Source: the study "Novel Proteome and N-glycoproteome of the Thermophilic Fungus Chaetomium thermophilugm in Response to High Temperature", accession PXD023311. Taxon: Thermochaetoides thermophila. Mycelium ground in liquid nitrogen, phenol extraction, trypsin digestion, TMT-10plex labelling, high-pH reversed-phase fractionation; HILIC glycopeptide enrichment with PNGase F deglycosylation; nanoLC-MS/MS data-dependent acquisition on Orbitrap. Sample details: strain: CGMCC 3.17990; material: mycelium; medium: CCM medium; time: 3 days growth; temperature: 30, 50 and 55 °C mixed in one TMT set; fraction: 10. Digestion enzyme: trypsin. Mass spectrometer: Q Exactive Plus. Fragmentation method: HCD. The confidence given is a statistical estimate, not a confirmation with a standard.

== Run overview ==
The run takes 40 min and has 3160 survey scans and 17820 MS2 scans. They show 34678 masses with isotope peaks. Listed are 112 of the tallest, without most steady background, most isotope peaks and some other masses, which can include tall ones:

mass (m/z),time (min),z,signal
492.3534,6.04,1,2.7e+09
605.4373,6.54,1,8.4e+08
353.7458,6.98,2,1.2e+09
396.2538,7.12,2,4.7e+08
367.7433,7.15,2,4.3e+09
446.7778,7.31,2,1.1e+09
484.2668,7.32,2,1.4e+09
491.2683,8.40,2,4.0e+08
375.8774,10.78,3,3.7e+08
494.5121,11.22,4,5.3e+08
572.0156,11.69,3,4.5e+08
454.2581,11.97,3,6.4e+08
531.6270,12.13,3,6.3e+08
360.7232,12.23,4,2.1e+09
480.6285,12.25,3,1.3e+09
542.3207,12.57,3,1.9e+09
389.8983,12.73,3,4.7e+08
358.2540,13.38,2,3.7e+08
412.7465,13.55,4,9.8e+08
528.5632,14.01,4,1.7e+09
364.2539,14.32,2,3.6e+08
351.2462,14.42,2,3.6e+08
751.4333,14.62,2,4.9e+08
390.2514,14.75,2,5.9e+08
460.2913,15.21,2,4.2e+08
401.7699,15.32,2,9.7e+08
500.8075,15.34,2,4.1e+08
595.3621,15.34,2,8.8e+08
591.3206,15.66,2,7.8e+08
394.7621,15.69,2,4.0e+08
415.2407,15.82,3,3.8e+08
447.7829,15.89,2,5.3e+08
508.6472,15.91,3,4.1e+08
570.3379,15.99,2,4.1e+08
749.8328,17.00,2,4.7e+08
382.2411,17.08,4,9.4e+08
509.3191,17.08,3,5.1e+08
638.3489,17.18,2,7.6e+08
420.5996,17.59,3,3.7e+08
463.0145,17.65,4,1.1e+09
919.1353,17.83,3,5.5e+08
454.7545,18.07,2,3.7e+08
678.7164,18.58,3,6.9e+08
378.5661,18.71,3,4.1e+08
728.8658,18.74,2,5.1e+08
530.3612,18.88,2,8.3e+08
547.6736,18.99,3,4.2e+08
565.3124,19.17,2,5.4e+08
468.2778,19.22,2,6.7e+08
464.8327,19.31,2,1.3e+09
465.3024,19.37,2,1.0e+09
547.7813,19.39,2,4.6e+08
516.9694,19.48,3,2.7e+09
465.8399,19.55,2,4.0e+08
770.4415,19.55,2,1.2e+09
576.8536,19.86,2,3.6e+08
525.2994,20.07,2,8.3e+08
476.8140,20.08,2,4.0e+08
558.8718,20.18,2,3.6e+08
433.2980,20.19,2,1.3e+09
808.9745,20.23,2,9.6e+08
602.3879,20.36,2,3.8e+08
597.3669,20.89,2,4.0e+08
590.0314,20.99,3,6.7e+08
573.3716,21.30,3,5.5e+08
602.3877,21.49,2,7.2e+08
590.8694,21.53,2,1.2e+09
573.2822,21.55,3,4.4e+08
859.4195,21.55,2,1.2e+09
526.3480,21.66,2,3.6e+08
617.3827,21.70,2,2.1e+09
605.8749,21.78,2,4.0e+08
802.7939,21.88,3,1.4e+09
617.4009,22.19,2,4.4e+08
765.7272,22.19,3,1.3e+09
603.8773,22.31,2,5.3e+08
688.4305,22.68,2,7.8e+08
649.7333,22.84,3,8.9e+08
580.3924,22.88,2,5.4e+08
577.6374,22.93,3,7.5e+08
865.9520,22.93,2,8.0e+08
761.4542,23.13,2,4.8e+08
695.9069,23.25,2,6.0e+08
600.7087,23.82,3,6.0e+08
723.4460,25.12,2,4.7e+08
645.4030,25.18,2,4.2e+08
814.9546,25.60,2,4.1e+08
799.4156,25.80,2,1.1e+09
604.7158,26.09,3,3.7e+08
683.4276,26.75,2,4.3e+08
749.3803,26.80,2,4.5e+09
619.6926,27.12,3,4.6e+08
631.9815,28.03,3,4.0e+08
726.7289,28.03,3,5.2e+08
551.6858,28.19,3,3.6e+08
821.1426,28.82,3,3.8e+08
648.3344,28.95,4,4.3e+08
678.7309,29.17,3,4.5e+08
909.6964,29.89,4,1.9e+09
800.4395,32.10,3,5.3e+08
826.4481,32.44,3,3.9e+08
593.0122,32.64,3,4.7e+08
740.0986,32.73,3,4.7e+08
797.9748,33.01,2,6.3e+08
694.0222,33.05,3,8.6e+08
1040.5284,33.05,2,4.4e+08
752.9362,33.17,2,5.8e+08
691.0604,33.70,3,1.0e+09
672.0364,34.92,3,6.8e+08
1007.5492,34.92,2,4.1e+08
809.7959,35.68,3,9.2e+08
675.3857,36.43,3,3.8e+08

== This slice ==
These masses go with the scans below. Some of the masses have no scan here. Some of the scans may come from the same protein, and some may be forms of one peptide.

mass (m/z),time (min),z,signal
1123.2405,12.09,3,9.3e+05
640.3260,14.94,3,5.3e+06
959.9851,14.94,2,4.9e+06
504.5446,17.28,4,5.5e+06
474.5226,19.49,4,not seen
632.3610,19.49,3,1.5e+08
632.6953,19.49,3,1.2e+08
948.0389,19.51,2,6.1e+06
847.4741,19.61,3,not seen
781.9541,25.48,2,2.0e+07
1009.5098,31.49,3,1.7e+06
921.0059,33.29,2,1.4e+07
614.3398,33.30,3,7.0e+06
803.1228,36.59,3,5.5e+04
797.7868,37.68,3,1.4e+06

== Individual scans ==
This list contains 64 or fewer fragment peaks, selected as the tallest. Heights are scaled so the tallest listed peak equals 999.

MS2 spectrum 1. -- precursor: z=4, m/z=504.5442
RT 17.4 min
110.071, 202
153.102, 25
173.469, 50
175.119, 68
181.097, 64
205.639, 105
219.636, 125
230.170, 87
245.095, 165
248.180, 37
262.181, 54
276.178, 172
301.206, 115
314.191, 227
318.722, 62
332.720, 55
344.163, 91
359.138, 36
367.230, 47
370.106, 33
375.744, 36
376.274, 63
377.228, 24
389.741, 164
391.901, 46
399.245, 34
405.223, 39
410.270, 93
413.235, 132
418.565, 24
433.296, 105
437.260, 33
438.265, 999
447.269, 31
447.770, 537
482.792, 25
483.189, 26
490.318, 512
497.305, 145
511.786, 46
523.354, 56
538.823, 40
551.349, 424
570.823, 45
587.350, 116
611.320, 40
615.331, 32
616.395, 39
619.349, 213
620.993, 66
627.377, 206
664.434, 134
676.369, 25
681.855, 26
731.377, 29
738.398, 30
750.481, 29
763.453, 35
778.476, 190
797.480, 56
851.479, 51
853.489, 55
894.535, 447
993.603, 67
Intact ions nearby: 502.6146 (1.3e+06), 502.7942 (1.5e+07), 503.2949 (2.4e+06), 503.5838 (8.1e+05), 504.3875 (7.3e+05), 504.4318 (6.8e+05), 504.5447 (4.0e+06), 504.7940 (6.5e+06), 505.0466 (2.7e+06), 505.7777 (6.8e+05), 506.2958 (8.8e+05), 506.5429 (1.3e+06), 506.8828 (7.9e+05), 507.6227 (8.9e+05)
Interpretation: [+229.1629]-AHLLNPM[+15.9949]VPGLHGGK[+229.1629] 0.99
Peak assignments: 110.071 -> immonium H, 219.636 -> b2^2+, 230.170 -> whole tag, 245.095 -> int. PM[+15.9949], 276.178 -> b3^2+, 301.206 -> b1, 314.191 -> y4^2+, 332.720 -> b4^2+, 344.163 -> int. PM[+15.9949]V, 359.138 -> int. NPM[+15.9949], 367.230 -> int. VPGL, 376.274 -> y1, 389.741 -> b5^2+, 399.245 -> y6^2+, 405.223 -> int. PGLH, 410.270 -> a2, 413.235 -> y10^3+, 433.296 -> y2, 438.265 -> b2, 447.770 -> y7^2+, 490.318 -> y3, 497.305 -> y8^2+, 511.786 -> b7^2+, 523.354 -> a3, 538.823 -> y9-CH4SO^2+, 551.349 -> b3, 570.823 -> y9^2+, 587.350 -> y10-CH4SO^2+, 611.320 -> int. PM[+15.9949]VPGL, 619.349 -> y10^2+, 627.377 -> y4, 664.434 -> b4, 676.369 -> y11^2+, 750.481 -> a5, 778.476 -> b5, 797.480 -> y6, 894.535 -> y7, 993.603 -> y8

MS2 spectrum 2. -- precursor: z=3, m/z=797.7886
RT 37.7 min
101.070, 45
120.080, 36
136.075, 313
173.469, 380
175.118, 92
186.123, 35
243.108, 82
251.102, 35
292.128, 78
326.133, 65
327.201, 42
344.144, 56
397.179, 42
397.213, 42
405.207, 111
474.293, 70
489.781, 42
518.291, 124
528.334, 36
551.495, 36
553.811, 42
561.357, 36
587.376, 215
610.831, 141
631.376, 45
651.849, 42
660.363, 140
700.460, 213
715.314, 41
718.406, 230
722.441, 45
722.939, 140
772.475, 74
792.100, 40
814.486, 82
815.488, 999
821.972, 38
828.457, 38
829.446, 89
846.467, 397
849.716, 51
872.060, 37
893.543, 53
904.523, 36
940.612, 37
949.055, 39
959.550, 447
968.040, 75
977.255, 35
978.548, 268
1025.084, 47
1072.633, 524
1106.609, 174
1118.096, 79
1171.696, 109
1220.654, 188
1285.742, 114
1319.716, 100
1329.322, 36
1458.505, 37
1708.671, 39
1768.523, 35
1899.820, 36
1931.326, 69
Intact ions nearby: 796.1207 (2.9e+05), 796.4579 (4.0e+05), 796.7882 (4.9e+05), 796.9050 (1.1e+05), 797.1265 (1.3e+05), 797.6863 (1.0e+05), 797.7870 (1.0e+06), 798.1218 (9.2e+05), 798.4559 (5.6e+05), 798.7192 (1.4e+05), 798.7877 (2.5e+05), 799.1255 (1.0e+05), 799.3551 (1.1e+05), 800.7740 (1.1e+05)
Interpretation: [+229.1629]-MLLLDYQNVLIQSILTER 0.99
Peak assignments: 101.070 -> immonium Q, 136.075 -> immonium Y, 175.118 -> y1, 243.108 -> int. QN, 292.128 -> int. YQ, 327.201 -> int. NVL, 405.207 -> y3, 474.293 -> b2, 518.291 -> y4, 587.376 -> b3, 631.376 -> y5, 700.460 -> b4, 718.406 -> y6, 815.488 -> b5, 828.457 -> y7-H2O, 829.446 -> y7-NH3, 846.467 -> y7, 959.550 -> y8, 978.548 -> b6, 1072.633 -> y9, 1106.609 -> b7, 1171.696 -> y10, 1220.654 -> b8, 1285.742 -> y11, 1319.716 -> b9

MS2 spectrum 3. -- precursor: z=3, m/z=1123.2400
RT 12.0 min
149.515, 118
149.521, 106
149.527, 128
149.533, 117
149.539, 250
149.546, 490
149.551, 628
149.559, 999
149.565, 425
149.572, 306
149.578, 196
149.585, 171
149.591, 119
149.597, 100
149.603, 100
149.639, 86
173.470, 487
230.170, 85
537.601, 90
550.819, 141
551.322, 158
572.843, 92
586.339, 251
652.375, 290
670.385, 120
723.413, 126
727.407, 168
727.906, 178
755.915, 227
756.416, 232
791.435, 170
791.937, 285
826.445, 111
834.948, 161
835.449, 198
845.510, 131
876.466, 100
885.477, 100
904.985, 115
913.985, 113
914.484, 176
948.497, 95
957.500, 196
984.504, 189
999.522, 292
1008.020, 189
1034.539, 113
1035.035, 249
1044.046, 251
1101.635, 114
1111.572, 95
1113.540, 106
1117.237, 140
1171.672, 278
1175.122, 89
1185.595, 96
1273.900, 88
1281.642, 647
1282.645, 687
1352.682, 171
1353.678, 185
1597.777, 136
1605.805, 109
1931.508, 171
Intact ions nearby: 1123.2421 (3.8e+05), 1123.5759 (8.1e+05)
Interpretation: [+229.1629]-EEK[+229.1629]PASAPANGASTGSTAPAESSSAPSPVPR at M+1 0.99
Peak assignments: 230.170 -> whole tag, 550.819 -> b6^2+, 551.322 -> b6^2+ M+1, 586.339 -> b7^2+, 652.375 -> y6, 670.385 -> b9^2+, 723.413 -> y7, 727.407 -> b10^2+, 727.906 -> b10^2+ M+1, 755.915 -> b11^2+, 756.416 -> b11^2+ M+1, 791.435 -> b12^2+, 791.937 -> b12^2+ M+1, 826.445 -> b13-NH3^2+, 834.948 -> b13^2+, 835.449 -> b13^2+ M+1, 845.510 -> b3, 876.466 -> b14-H2O^2+, 885.477 -> b14^2+, 904.985 -> b15-H2O^2+, 913.985 -> b15^2+, 914.484 -> b15^2+ M+1, 948.497 -> b16-H2O^2+, 957.500 -> b16^2+, 984.504 -> y10, 999.522 -> b17-NH3^2+, 1008.020 -> b17^2+, 1034.539 -> b18-H2O^2+, 1035.035 -> b18-NH3^2+, 1113.540 -> y11, 1117.237 -> precursor-NH3^3+, 1171.672 -> b7, 1281.642 -> y13, 1282.645 -> y13 M+1, 1352.682 -> y14, 1353.678 -> y14 M+1, 1597.777 -> y17

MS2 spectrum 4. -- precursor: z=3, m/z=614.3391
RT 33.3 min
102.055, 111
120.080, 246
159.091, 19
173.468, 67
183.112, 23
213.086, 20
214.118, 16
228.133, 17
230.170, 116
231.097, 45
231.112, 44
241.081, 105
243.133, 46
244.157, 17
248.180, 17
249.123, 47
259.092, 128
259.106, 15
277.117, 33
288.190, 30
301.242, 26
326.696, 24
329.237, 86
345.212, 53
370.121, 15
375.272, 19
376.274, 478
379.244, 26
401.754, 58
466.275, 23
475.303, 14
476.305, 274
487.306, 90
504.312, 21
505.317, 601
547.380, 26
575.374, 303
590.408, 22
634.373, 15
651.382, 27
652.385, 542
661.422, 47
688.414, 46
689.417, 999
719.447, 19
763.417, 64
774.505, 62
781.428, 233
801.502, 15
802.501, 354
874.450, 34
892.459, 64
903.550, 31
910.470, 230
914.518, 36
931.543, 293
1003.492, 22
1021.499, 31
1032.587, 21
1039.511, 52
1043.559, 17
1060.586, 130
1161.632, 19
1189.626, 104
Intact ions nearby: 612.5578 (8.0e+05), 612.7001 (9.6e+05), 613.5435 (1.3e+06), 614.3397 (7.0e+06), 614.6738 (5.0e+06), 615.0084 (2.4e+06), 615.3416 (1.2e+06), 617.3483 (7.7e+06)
Interpretation: [+229.1629]-VFVNLEEEFEK[+229.1629] 0.99
Peak assignments: 102.055 -> immonium E, 120.080 -> immonium F, 214.118 -> int. VN, 228.133 -> int. NL, 230.170 -> whole tag, 231.097 -> int. EE-CO, 241.081 -> int. EE-H2O, 243.133 -> int. LE, 244.157 -> y2-H2O^2+, 249.123 -> int. EF-CO, 259.092 -> int. EE, 259.106 -> int. EF-H2O, 277.117 -> int. EF, 301.242 -> a1, 326.696 -> y3^2+, 329.237 -> b1, 376.274 -> y1, 476.305 -> b2, 487.306 -> y2-H2O, 505.317 -> y2, 547.380 -> a3, 575.374 -> b3, 634.373 -> y3-H2O, 652.385 -> y3, 661.422 -> a4, 689.417 -> b4, 763.417 -> y4-H2O, 774.505 -> a5, 781.428 -> y4, 802.501 -> b5, 892.459 -> y5-H2O, 903.550 -> a6, 910.470 -> y5, 914.518 -> b6-NH3, 931.543 -> b6, 1021.499 -> y6-H2O, 1032.587 -> a7, 1039.511 -> y6, 1043.559 -> b7-NH3, 1060.586 -> b7, 1161.632 -> a8, 1189.626 -> b8

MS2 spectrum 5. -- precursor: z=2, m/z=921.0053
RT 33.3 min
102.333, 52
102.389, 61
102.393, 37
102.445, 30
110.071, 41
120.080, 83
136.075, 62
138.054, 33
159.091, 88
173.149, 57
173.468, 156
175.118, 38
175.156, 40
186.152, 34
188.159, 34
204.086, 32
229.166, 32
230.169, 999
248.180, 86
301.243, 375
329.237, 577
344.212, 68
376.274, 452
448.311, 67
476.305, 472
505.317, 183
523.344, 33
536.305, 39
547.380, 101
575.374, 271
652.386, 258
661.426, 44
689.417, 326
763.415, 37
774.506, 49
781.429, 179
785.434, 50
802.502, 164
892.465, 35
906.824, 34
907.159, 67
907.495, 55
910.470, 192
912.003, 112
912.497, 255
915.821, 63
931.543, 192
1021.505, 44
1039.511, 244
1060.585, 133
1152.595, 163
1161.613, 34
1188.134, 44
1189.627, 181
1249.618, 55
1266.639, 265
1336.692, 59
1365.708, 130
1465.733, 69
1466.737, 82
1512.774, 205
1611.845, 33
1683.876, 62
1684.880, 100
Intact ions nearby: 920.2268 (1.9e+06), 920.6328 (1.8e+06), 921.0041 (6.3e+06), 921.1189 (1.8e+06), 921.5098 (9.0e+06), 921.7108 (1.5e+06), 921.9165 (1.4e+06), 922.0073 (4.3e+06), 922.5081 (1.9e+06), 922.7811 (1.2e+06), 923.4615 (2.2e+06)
Same neutral mass as scan 4, at another charge and at about the same time. Shared peaks include that scan's b7, b8, y1, y2, y3, y4, y5 and y6.
Interpretation: [+229.1629]-VFVNLEEEFEK[+229.1629] 0.99
Peak assignments: 120.080 -> immonium F, 230.169 -> whole tag, 301.243 -> a1, 329.237 -> b1, 376.274 -> y1, 448.311 -> a2, 476.305 -> b2, 505.317 -> y2, 547.380 -> a3, 575.374 -> b3, 652.386 -> y3, 661.426 -> a4, 689.417 -> b4, 763.415 -> y4-H2O, 774.506 -> a5, 781.429 -> y4, 802.502 -> b5, 892.465 -> y5-H2O, 910.470 -> y5, 912.003 -> precursor-H2O^2+, 912.497 -> precursor-NH3^2+, 931.543 -> b6, 1021.505 -> y6-H2O, 1039.511 -> y6, 1060.585 -> b7, 1152.595 -> y7, 1189.627 -> b8, 1249.618 -> y8-NH3, 1266.639 -> y8, 1336.692 -> b9, 1365.708 -> y9, 1465.733 -> b10, 1466.737 -> b10 M+1, 1512.774 -> y10

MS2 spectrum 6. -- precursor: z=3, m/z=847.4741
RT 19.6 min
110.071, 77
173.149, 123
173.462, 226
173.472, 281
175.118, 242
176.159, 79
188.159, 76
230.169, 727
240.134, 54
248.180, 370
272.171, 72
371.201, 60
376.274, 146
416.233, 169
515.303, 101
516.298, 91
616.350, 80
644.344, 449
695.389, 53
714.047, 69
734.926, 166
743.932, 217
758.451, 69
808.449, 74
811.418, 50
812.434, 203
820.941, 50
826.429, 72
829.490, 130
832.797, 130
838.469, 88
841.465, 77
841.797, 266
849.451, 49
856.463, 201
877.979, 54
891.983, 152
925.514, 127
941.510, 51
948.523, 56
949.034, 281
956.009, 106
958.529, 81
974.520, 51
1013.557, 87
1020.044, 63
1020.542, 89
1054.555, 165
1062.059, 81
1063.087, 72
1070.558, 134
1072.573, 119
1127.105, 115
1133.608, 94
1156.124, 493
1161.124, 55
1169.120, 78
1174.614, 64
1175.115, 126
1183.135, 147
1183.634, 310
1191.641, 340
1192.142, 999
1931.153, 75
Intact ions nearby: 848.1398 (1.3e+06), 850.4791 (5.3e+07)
Interpretation: [+229.1629]-GEVEPAIE[+57.0215]K[+229.1629]NEAQQTLLR 0.70
Peak assignments: 175.118 -> y1, 230.169 -> whole tag, 416.233 -> b2, 515.303 -> b3, 616.350 -> a4, 644.344 -> b4, 734.926 -> b9^2+, 758.451 -> y6, 808.449 -> y11^2+, 812.434 -> b6, 829.490 -> y7, 841.465 -> precursor-H2O^3+, 841.797 -> precursor-NH3^3+, 856.463 -> b11^2+, 891.983 -> b12^2+, 925.514 -> b7, 941.510 -> y8-NH3, 949.034 -> y14^2+, 956.009 -> b13^2+, 958.529 -> y8, 1013.557 -> y15^2+, 1020.044 -> b14^2+, 1020.542 -> b14^2+ M+1, 1054.555 -> y9-H2O, 1062.059 -> b15-NH3^2+, 1063.087 -> y16^2+, 1070.558 -> b15^2+, 1072.573 -> y9, 1127.105 -> b16^2+

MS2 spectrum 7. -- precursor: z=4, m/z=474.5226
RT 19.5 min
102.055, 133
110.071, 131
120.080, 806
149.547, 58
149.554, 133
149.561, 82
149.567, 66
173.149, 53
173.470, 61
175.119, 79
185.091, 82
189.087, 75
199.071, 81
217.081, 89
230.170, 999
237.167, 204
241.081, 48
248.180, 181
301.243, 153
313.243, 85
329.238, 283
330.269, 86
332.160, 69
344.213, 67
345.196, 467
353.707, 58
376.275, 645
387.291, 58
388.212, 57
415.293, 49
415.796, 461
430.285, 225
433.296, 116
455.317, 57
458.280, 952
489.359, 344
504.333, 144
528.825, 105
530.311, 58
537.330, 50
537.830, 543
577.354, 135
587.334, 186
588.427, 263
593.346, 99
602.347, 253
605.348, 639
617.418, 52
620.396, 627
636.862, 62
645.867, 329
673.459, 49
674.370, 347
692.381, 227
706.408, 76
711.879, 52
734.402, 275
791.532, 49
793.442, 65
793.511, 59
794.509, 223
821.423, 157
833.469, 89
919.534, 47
Interpretation: [+229.1629]-DLFSEEDK[+229.1629]PK[+229.1629] 0.99
Peak assignments: 102.055 -> immonium E, 120.080 -> immonium F, 189.087 -> int. SE-CO, 199.071 -> int. SE-H2O, 217.081 -> int. SE, 230.170 -> whole tag, 237.167 -> y2^2+, 345.196 -> b1, 376.275 -> y1, 415.796 -> y3^2+, 430.285 -> a2, 455.317 -> y2-H2O, 458.280 -> b2, 528.825 -> y5-H2O^2+, 537.830 -> y5^2+, 577.354 -> a3, 587.334 -> b3-H2O, 593.346 -> y6-H2O^2+, 602.347 -> y6^2+, 605.348 -> b3, 636.862 -> y7-H2O^2+, 645.867 -> y7^2+, 674.370 -> b4-H2O, 692.381 -> b4, 711.879 -> b8^2+, 821.423 -> b5

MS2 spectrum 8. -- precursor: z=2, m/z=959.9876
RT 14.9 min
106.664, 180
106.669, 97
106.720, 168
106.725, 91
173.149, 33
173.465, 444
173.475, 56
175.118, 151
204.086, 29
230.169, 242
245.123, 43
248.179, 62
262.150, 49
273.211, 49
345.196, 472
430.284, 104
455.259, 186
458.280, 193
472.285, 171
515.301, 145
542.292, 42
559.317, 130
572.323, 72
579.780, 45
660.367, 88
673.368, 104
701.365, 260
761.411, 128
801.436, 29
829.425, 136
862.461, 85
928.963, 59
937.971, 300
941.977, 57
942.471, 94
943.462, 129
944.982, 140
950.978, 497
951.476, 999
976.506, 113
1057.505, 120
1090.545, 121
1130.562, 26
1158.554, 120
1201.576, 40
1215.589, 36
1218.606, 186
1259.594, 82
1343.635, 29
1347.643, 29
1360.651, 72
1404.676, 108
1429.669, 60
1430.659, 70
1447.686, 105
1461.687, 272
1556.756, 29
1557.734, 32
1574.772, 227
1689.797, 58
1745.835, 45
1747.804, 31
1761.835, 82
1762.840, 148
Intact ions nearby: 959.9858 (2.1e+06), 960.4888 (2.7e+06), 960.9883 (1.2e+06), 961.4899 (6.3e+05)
Interpretation: [+229.1629]-DLGGEQNNTTTSPLSR 0.99
Peak assignments: 175.118 -> y1, 230.169 -> whole tag, 245.123 -> y2-NH3, 262.150 -> y2, 345.196 -> b1, 430.284 -> a2, 455.259 -> y4-NH3, 458.280 -> b2, 472.285 -> y4, 515.301 -> b3, 542.292 -> y5-NH3, 559.317 -> y5, 572.323 -> b4, 660.367 -> y6, 673.368 -> a5, 701.365 -> b5, 761.411 -> y7, 829.425 -> b6, 862.461 -> y8, 943.462 -> b7, 950.978 -> precursor-H2O^2+, 951.476 -> precursor-NH3^2+, 976.506 -> y9, 1057.505 -> b8, 1090.545 -> y10, 1130.562 -> a9, 1158.554 -> b9, 1201.576 -> y11-NH3, 1218.606 -> y11, 1259.594 -> b10, 1343.635 -> b11-NH3, 1347.643 -> y12, 1360.651 -> b11, 1404.676 -> y13, 1429.669 -> b12-H2O, 1430.659 -> b12-NH3, 1447.686 -> b12, 1461.687 -> y14, 1556.756 -> y15-H2O, 1557.734 -> y15-NH3, 1574.772 -> y15

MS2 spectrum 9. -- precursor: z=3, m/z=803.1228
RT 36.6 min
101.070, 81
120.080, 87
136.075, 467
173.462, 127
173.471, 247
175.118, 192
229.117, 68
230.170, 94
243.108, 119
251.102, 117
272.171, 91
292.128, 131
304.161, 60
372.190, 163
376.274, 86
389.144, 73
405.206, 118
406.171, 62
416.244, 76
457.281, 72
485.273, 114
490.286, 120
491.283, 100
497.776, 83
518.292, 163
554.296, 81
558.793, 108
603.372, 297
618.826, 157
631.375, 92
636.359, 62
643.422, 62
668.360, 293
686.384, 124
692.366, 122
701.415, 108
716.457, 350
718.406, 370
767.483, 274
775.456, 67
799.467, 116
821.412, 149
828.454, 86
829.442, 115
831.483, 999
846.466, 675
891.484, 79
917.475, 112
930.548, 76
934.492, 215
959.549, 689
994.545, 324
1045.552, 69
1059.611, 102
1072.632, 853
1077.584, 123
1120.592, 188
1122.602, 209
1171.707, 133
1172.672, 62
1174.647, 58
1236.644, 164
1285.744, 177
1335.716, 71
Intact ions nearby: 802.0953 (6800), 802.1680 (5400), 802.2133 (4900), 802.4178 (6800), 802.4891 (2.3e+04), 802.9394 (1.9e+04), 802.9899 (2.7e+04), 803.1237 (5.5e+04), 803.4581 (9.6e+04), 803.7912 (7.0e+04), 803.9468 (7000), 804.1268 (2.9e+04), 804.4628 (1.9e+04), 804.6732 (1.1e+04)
Against scan 2, this peptide measures about 16.00 Da heavier. The peaks in common include scan 2's y4, y5, y6, y7, y8, y9, y10 and y11. Shifted by that mass: scan 2's b2 to 490.286, b3 to 603.372, b4 to 716.457, b5 to 831.483, b6 to 994.545.
Interpretation: [+229.1629]-M[+15.9949]LLLDYQNVLIQSILTER 0.90
Peak assignments: 101.070 -> immonium Q, 136.075 -> immonium Y, 175.118 -> y1, 229.117 -> int. LD, 230.170 -> whole tag, 243.108 -> int. QN, 292.128 -> int. YQ, 304.161 -> y2, 405.206 -> y3, 406.171 -> int. YQN, 490.286 -> b2, 518.292 -> y4, 603.372 -> b3, 631.375 -> y5, 716.457 -> b4, 718.406 -> y6, 767.483 -> b5-CH4SO, 828.454 -> y7-H2O, 829.442 -> y7-NH3, 831.483 -> b5, 846.466 -> y7, 930.548 -> b6-CH4SO, 959.549 -> y8, 994.545 -> b6, 1072.632 -> y9, 1122.602 -> b7, 1171.707 -> y10, 1236.644 -> b8, 1285.744 -> y11, 1335.716 -> b9

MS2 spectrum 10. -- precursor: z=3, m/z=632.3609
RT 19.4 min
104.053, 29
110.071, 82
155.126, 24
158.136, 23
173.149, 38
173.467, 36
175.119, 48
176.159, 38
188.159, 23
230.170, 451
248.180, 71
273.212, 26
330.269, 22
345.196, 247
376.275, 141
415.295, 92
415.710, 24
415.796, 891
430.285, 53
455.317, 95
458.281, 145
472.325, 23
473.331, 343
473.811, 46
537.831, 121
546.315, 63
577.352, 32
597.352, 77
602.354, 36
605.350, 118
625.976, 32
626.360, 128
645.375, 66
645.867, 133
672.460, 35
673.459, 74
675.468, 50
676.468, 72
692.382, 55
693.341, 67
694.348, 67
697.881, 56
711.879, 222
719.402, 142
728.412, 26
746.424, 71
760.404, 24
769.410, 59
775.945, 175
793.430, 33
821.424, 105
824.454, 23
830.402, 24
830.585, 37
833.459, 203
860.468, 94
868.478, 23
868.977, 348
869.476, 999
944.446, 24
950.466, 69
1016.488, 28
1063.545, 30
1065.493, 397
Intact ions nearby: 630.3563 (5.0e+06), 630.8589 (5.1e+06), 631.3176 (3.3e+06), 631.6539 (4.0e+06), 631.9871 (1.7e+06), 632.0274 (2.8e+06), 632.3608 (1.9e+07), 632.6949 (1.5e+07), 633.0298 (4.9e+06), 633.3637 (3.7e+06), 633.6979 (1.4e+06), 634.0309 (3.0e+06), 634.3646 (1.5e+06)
Same neutral mass as scan 7, at another charge and at about the same time. Recurring here: scan 7's b4, b5, b8^2+, y1, y3^2+, y5^2+, y6^2+ and y7^2+.
Interpretation: [+229.1629]-DLFSEEDK[+229.1629]PK[+229.1629] 0.99
Peak assignments: 230.170 -> whole tag, 345.196 -> b1, 376.275 -> y1, 415.796 -> y3^2+, 430.285 -> a2, 455.317 -> y2-H2O, 458.281 -> b2, 473.331 -> y2, 537.831 -> y5^2+, 577.352 -> a3, 602.354 -> y6^2+, 605.350 -> b3, 626.360 -> precursor-H2O^3+, 645.867 -> y7^2+, 692.382 -> b4, 711.879 -> b8^2+, 719.402 -> y8^2+, 760.404 -> b9^2+, 775.945 -> y9^2+, 793.430 -> a5, 821.424 -> b5, 830.585 -> y3, 950.466 -> b6, 1065.493 -> b7

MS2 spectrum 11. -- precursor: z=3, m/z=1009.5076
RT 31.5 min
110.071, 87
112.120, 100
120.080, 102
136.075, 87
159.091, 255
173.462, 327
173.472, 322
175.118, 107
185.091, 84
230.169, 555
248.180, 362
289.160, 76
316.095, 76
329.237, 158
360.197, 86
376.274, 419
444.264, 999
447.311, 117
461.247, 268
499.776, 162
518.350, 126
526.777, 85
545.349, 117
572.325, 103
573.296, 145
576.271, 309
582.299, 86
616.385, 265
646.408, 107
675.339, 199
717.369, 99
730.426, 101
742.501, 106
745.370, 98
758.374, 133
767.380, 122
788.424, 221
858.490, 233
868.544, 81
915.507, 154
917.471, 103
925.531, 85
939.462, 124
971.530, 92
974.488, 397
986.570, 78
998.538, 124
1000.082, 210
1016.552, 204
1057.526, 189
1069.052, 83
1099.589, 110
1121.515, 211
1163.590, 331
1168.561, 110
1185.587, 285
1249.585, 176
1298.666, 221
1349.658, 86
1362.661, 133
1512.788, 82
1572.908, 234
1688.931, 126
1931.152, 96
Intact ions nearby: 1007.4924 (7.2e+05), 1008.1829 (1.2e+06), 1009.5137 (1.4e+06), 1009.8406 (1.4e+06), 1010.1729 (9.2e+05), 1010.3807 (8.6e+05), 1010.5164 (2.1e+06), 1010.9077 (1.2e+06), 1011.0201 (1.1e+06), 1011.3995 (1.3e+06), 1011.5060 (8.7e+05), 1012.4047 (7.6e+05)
Interpretation: [+229.1629]-TTIAGGQGTM[+15.9949]WTTLLQM[+15.9949]GELVDTANR 0.99
Peak assignments: 159.091 -> immonium W, 175.118 -> y1, 230.169 -> whole tag, 289.160 -> y2, 360.197 -> y3, 461.247 -> y4, 545.349 -> b3, 576.271 -> y5, 616.385 -> b4, 675.339 -> y6, 730.426 -> b6, 788.424 -> y7, 858.490 -> b7, 915.507 -> b8, 917.471 -> y8, 974.488 -> y9, 998.538 -> b9-H2O, 1016.552 -> b9, 1057.526 -> y10-CH4SO, 1099.589 -> b10-CH4SO, 1121.515 -> y10, 1163.590 -> b10, 1168.561 -> y21-H2O^2+, 1185.587 -> y11-CH4SO, 1249.585 -> y11, 1298.666 -> y12-CH4SO, 1349.658 -> b11, 1362.661 -> y12, 1512.788 -> y14-CH4SO

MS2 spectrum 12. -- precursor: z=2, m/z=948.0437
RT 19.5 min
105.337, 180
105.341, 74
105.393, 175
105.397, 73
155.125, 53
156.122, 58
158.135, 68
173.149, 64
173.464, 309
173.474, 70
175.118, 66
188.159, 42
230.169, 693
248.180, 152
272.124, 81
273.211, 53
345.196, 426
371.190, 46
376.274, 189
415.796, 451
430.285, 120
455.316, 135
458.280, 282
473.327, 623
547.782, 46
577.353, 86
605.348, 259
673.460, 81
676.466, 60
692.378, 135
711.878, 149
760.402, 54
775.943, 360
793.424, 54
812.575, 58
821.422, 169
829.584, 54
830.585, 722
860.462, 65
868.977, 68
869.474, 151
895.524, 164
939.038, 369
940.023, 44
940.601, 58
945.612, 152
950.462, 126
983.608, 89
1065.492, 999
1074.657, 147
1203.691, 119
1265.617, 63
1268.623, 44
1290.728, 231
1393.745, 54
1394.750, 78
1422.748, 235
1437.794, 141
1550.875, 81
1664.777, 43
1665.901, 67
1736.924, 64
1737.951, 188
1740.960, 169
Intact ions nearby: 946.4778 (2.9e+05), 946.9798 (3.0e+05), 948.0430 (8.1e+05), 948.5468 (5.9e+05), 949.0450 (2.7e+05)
Same neutral mass as scan 7, in a different charge state and at about the same time. The peaks in common include scan 7's b1, b2, b3, b4, b5, b8^2+ and y1.
Interpretation: [+229.1629]-DLFSEEDK[+229.1629]PK[+229.1629] 0.90
Peak assignments: 230.169 -> whole tag, 345.196 -> b1, 376.274 -> y1, 430.285 -> a2, 455.316 -> y2-H2O, 458.280 -> b2, 473.327 -> y2, 577.353 -> a3, 605.348 -> b3, 692.378 -> b4, 711.878 -> b8^2+, 760.402 -> b9^2+, 775.943 -> y9^2+, 793.424 -> a5, 812.575 -> y3-H2O, 821.422 -> b5, 830.585 -> y3, 939.038 -> precursor-H2O^2+, 945.612 -> y4, 950.462 -> b6, 1065.492 -> b7, 1074.657 -> y5, 1203.691 -> y6, 1290.728 -> y7, 1394.750 -> a8, 1422.748 -> b8, 1437.794 -> y8, 1550.875 -> y9

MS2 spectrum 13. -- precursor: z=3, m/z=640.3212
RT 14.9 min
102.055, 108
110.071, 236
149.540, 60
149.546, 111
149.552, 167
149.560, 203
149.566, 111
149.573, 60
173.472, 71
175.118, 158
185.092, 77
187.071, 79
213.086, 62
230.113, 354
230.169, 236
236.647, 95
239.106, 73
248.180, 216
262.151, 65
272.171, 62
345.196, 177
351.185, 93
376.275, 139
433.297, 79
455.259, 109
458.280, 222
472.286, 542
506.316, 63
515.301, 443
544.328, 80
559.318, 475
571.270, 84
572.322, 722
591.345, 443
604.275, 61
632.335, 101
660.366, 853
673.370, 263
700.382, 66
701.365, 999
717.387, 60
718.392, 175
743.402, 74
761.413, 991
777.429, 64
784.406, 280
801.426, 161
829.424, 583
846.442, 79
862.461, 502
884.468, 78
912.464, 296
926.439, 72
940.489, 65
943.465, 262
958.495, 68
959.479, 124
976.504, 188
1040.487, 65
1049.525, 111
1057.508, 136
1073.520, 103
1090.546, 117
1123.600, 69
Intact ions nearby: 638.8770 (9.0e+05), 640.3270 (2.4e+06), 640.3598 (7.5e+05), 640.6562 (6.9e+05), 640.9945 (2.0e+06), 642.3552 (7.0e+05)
Same neutral mass as scan 8, at another charge and at about the same time. Shared peaks include scan 8's y2, y4, y5, y6, y7, y8, y9 and y10.
Interpretation: [+229.1629]-DLGGEQNNTTTSPLSR 0.90
Peak assignments: 102.055 -> immonium E, 175.118 -> y1, 185.092 -> int. SP, 187.071 -> int. GE, 230.169 -> whole tag, 236.647 -> y4^2+, 262.151 -> y2, 345.196 -> b1, 455.259 -> y4-NH3, 458.280 -> b2, 472.286 -> y4, 515.301 -> b3, 544.328 -> a4, 559.318 -> y5, 572.322 -> b4, 660.366 -> y6, 673.370 -> a5, 701.365 -> b5, 743.402 -> y7-H2O, 761.413 -> y7, 801.426 -> a6, 829.424 -> b6, 862.461 -> y8, 926.439 -> b7-NH3, 943.465 -> b7, 958.495 -> y9-H2O, 959.479 -> y9-NH3, 976.504 -> y9, 1040.487 -> b8-NH3, 1057.508 -> b8, 1073.520 -> y10-NH3, 1090.546 -> y10

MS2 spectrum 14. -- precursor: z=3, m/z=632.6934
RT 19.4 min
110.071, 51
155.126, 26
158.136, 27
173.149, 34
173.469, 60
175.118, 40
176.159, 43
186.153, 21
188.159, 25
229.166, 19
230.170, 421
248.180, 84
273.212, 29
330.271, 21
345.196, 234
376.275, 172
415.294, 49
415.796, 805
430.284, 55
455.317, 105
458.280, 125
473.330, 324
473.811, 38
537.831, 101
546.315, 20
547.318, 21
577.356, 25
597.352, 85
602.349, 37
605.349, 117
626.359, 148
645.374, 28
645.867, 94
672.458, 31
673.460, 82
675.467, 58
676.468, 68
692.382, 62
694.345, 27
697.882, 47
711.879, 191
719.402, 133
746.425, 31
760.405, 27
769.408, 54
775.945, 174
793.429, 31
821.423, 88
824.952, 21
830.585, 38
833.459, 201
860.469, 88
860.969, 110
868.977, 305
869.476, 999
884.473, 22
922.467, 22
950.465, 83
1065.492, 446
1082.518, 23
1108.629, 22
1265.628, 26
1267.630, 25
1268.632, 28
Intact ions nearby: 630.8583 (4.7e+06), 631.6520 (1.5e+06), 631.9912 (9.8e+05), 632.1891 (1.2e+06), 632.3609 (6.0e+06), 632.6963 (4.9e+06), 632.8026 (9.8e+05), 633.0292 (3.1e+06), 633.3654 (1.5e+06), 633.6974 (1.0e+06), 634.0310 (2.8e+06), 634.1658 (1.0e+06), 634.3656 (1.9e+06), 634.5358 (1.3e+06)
Interpretation: [+229.1629]-DLFSEEDK[+229.1629]PK[+229.1629] at M+1 0.99
Peak assignments: 230.170 -> whole tag, 345.196 -> b1, 376.275 -> y1, 415.796 -> y3^2+, 430.284 -> a2, 455.317 -> y2-H2O, 458.280 -> b2, 473.330 -> y2, 537.831 -> y5^2+, 577.356 -> a3, 602.349 -> y6^2+, 605.349 -> b3, 626.359 -> precursor-H2O^3+, 645.867 -> y7^2+, 692.382 -> b4, 711.879 -> b8^2+, 719.402 -> y8^2+, 760.405 -> b9^2+, 775.945 -> y9^2+, 793.429 -> a5, 821.423 -> b5, 830.585 -> y3, 922.467 -> a6, 950.465 -> b6, 1065.492 -> b7

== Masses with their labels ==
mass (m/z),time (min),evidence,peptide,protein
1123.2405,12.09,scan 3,[+229.1629]-EEK[+229.1629]PASAPANGASTGSTAPAESSSAPSPVPR at M+1,DUF2433 domain-containing protein (G0S8V0)
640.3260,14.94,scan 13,[+229.1629]-DLGGEQNNTTTSPLSR,"Amino-acid acetyltransferase, mitochondrial (G0S5H4)"
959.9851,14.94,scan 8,[+229.1629]-DLGGEQNNTTTSPLSR,"Amino-acid acetyltransferase, mitochondrial (G0S5H4)"
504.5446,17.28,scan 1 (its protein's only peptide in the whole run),[+229.1629]-AHLLNPM[+15.9949]VPGLHGGK[+229.1629],Tyrosine--tRNA ligase (G0S9B8) (rests on one peptide)
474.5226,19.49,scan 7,[+229.1629]-DLFSEEDK[+229.1629]PK[+229.1629],DUF2433 domain-containing protein (G0S8V0)
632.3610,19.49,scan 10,[+229.1629]-DLFSEEDK[+229.1629]PK[+229.1629],DUF2433 domain-containing protein (G0S8V0)
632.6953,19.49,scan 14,[+229.1629]-DLFSEEDK[+229.1629]PK[+229.1629] at M+1,DUF2433 domain-containing protein (G0S8V0)
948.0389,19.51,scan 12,[+229.1629]-DLFSEEDK[+229.1629]PK[+229.1629],DUF2433 domain-containing protein (G0S8V0)
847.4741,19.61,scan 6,[+229.1629]-GEVEPAIE[+57.0215]K[+229.1629]NEAQQTLLR (uncertain),"DUF2433 domain-containing protein (G0S8V0), if the peptide is right"
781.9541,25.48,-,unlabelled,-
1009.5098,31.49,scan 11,[+229.1629]-TTIAGGQGTM[+15.9949]WTTLLQM[+15.9949]GELVDTANR,DUF2433 domain-containing protein (G0S8V0)
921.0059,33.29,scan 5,[+229.1629]-VFVNLEEEFEK[+229.1629],"Amino-acid acetyltransferase, mitochondrial (G0S5H4)"
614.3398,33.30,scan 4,[+229.1629]-VFVNLEEEFEK[+229.1629],"Amino-acid acetyltransferase, mitochondrial (G0S5H4)"
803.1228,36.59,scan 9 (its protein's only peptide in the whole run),[+229.1629]-M[+15.9949]LLLDYQNVLIQSILTER,Arp2/3 complex 34 kDa subunit (G0RZM0) (rests on one peptide)
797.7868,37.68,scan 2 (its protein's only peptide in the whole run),[+229.1629]-MLLLDYQNVLIQSILTER,Arp2/3 complex 34 kDa subunit (G0RZM0) (rests on one peptide)

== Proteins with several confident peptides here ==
- Scans 3, 7, 10, 11, 12 and 14: 3 peptides of DUF2433 domain-containing protein (CTHT_0043510, G0S8V0, Chaetomium thermophilum). These scans cover residues 312-337, 603-633 and 655-664 of its 803 residues. Scan 6 may belong here too.
- Scans 4, 5, 8 and 13: 2 peptides of Amino-acid acetyltransferase, mitochondrial (CTHT_0032970, G0S5H4, Chaetomium thermophilum). These scans cover residues 249-264 and 291-301 of its 621 residues.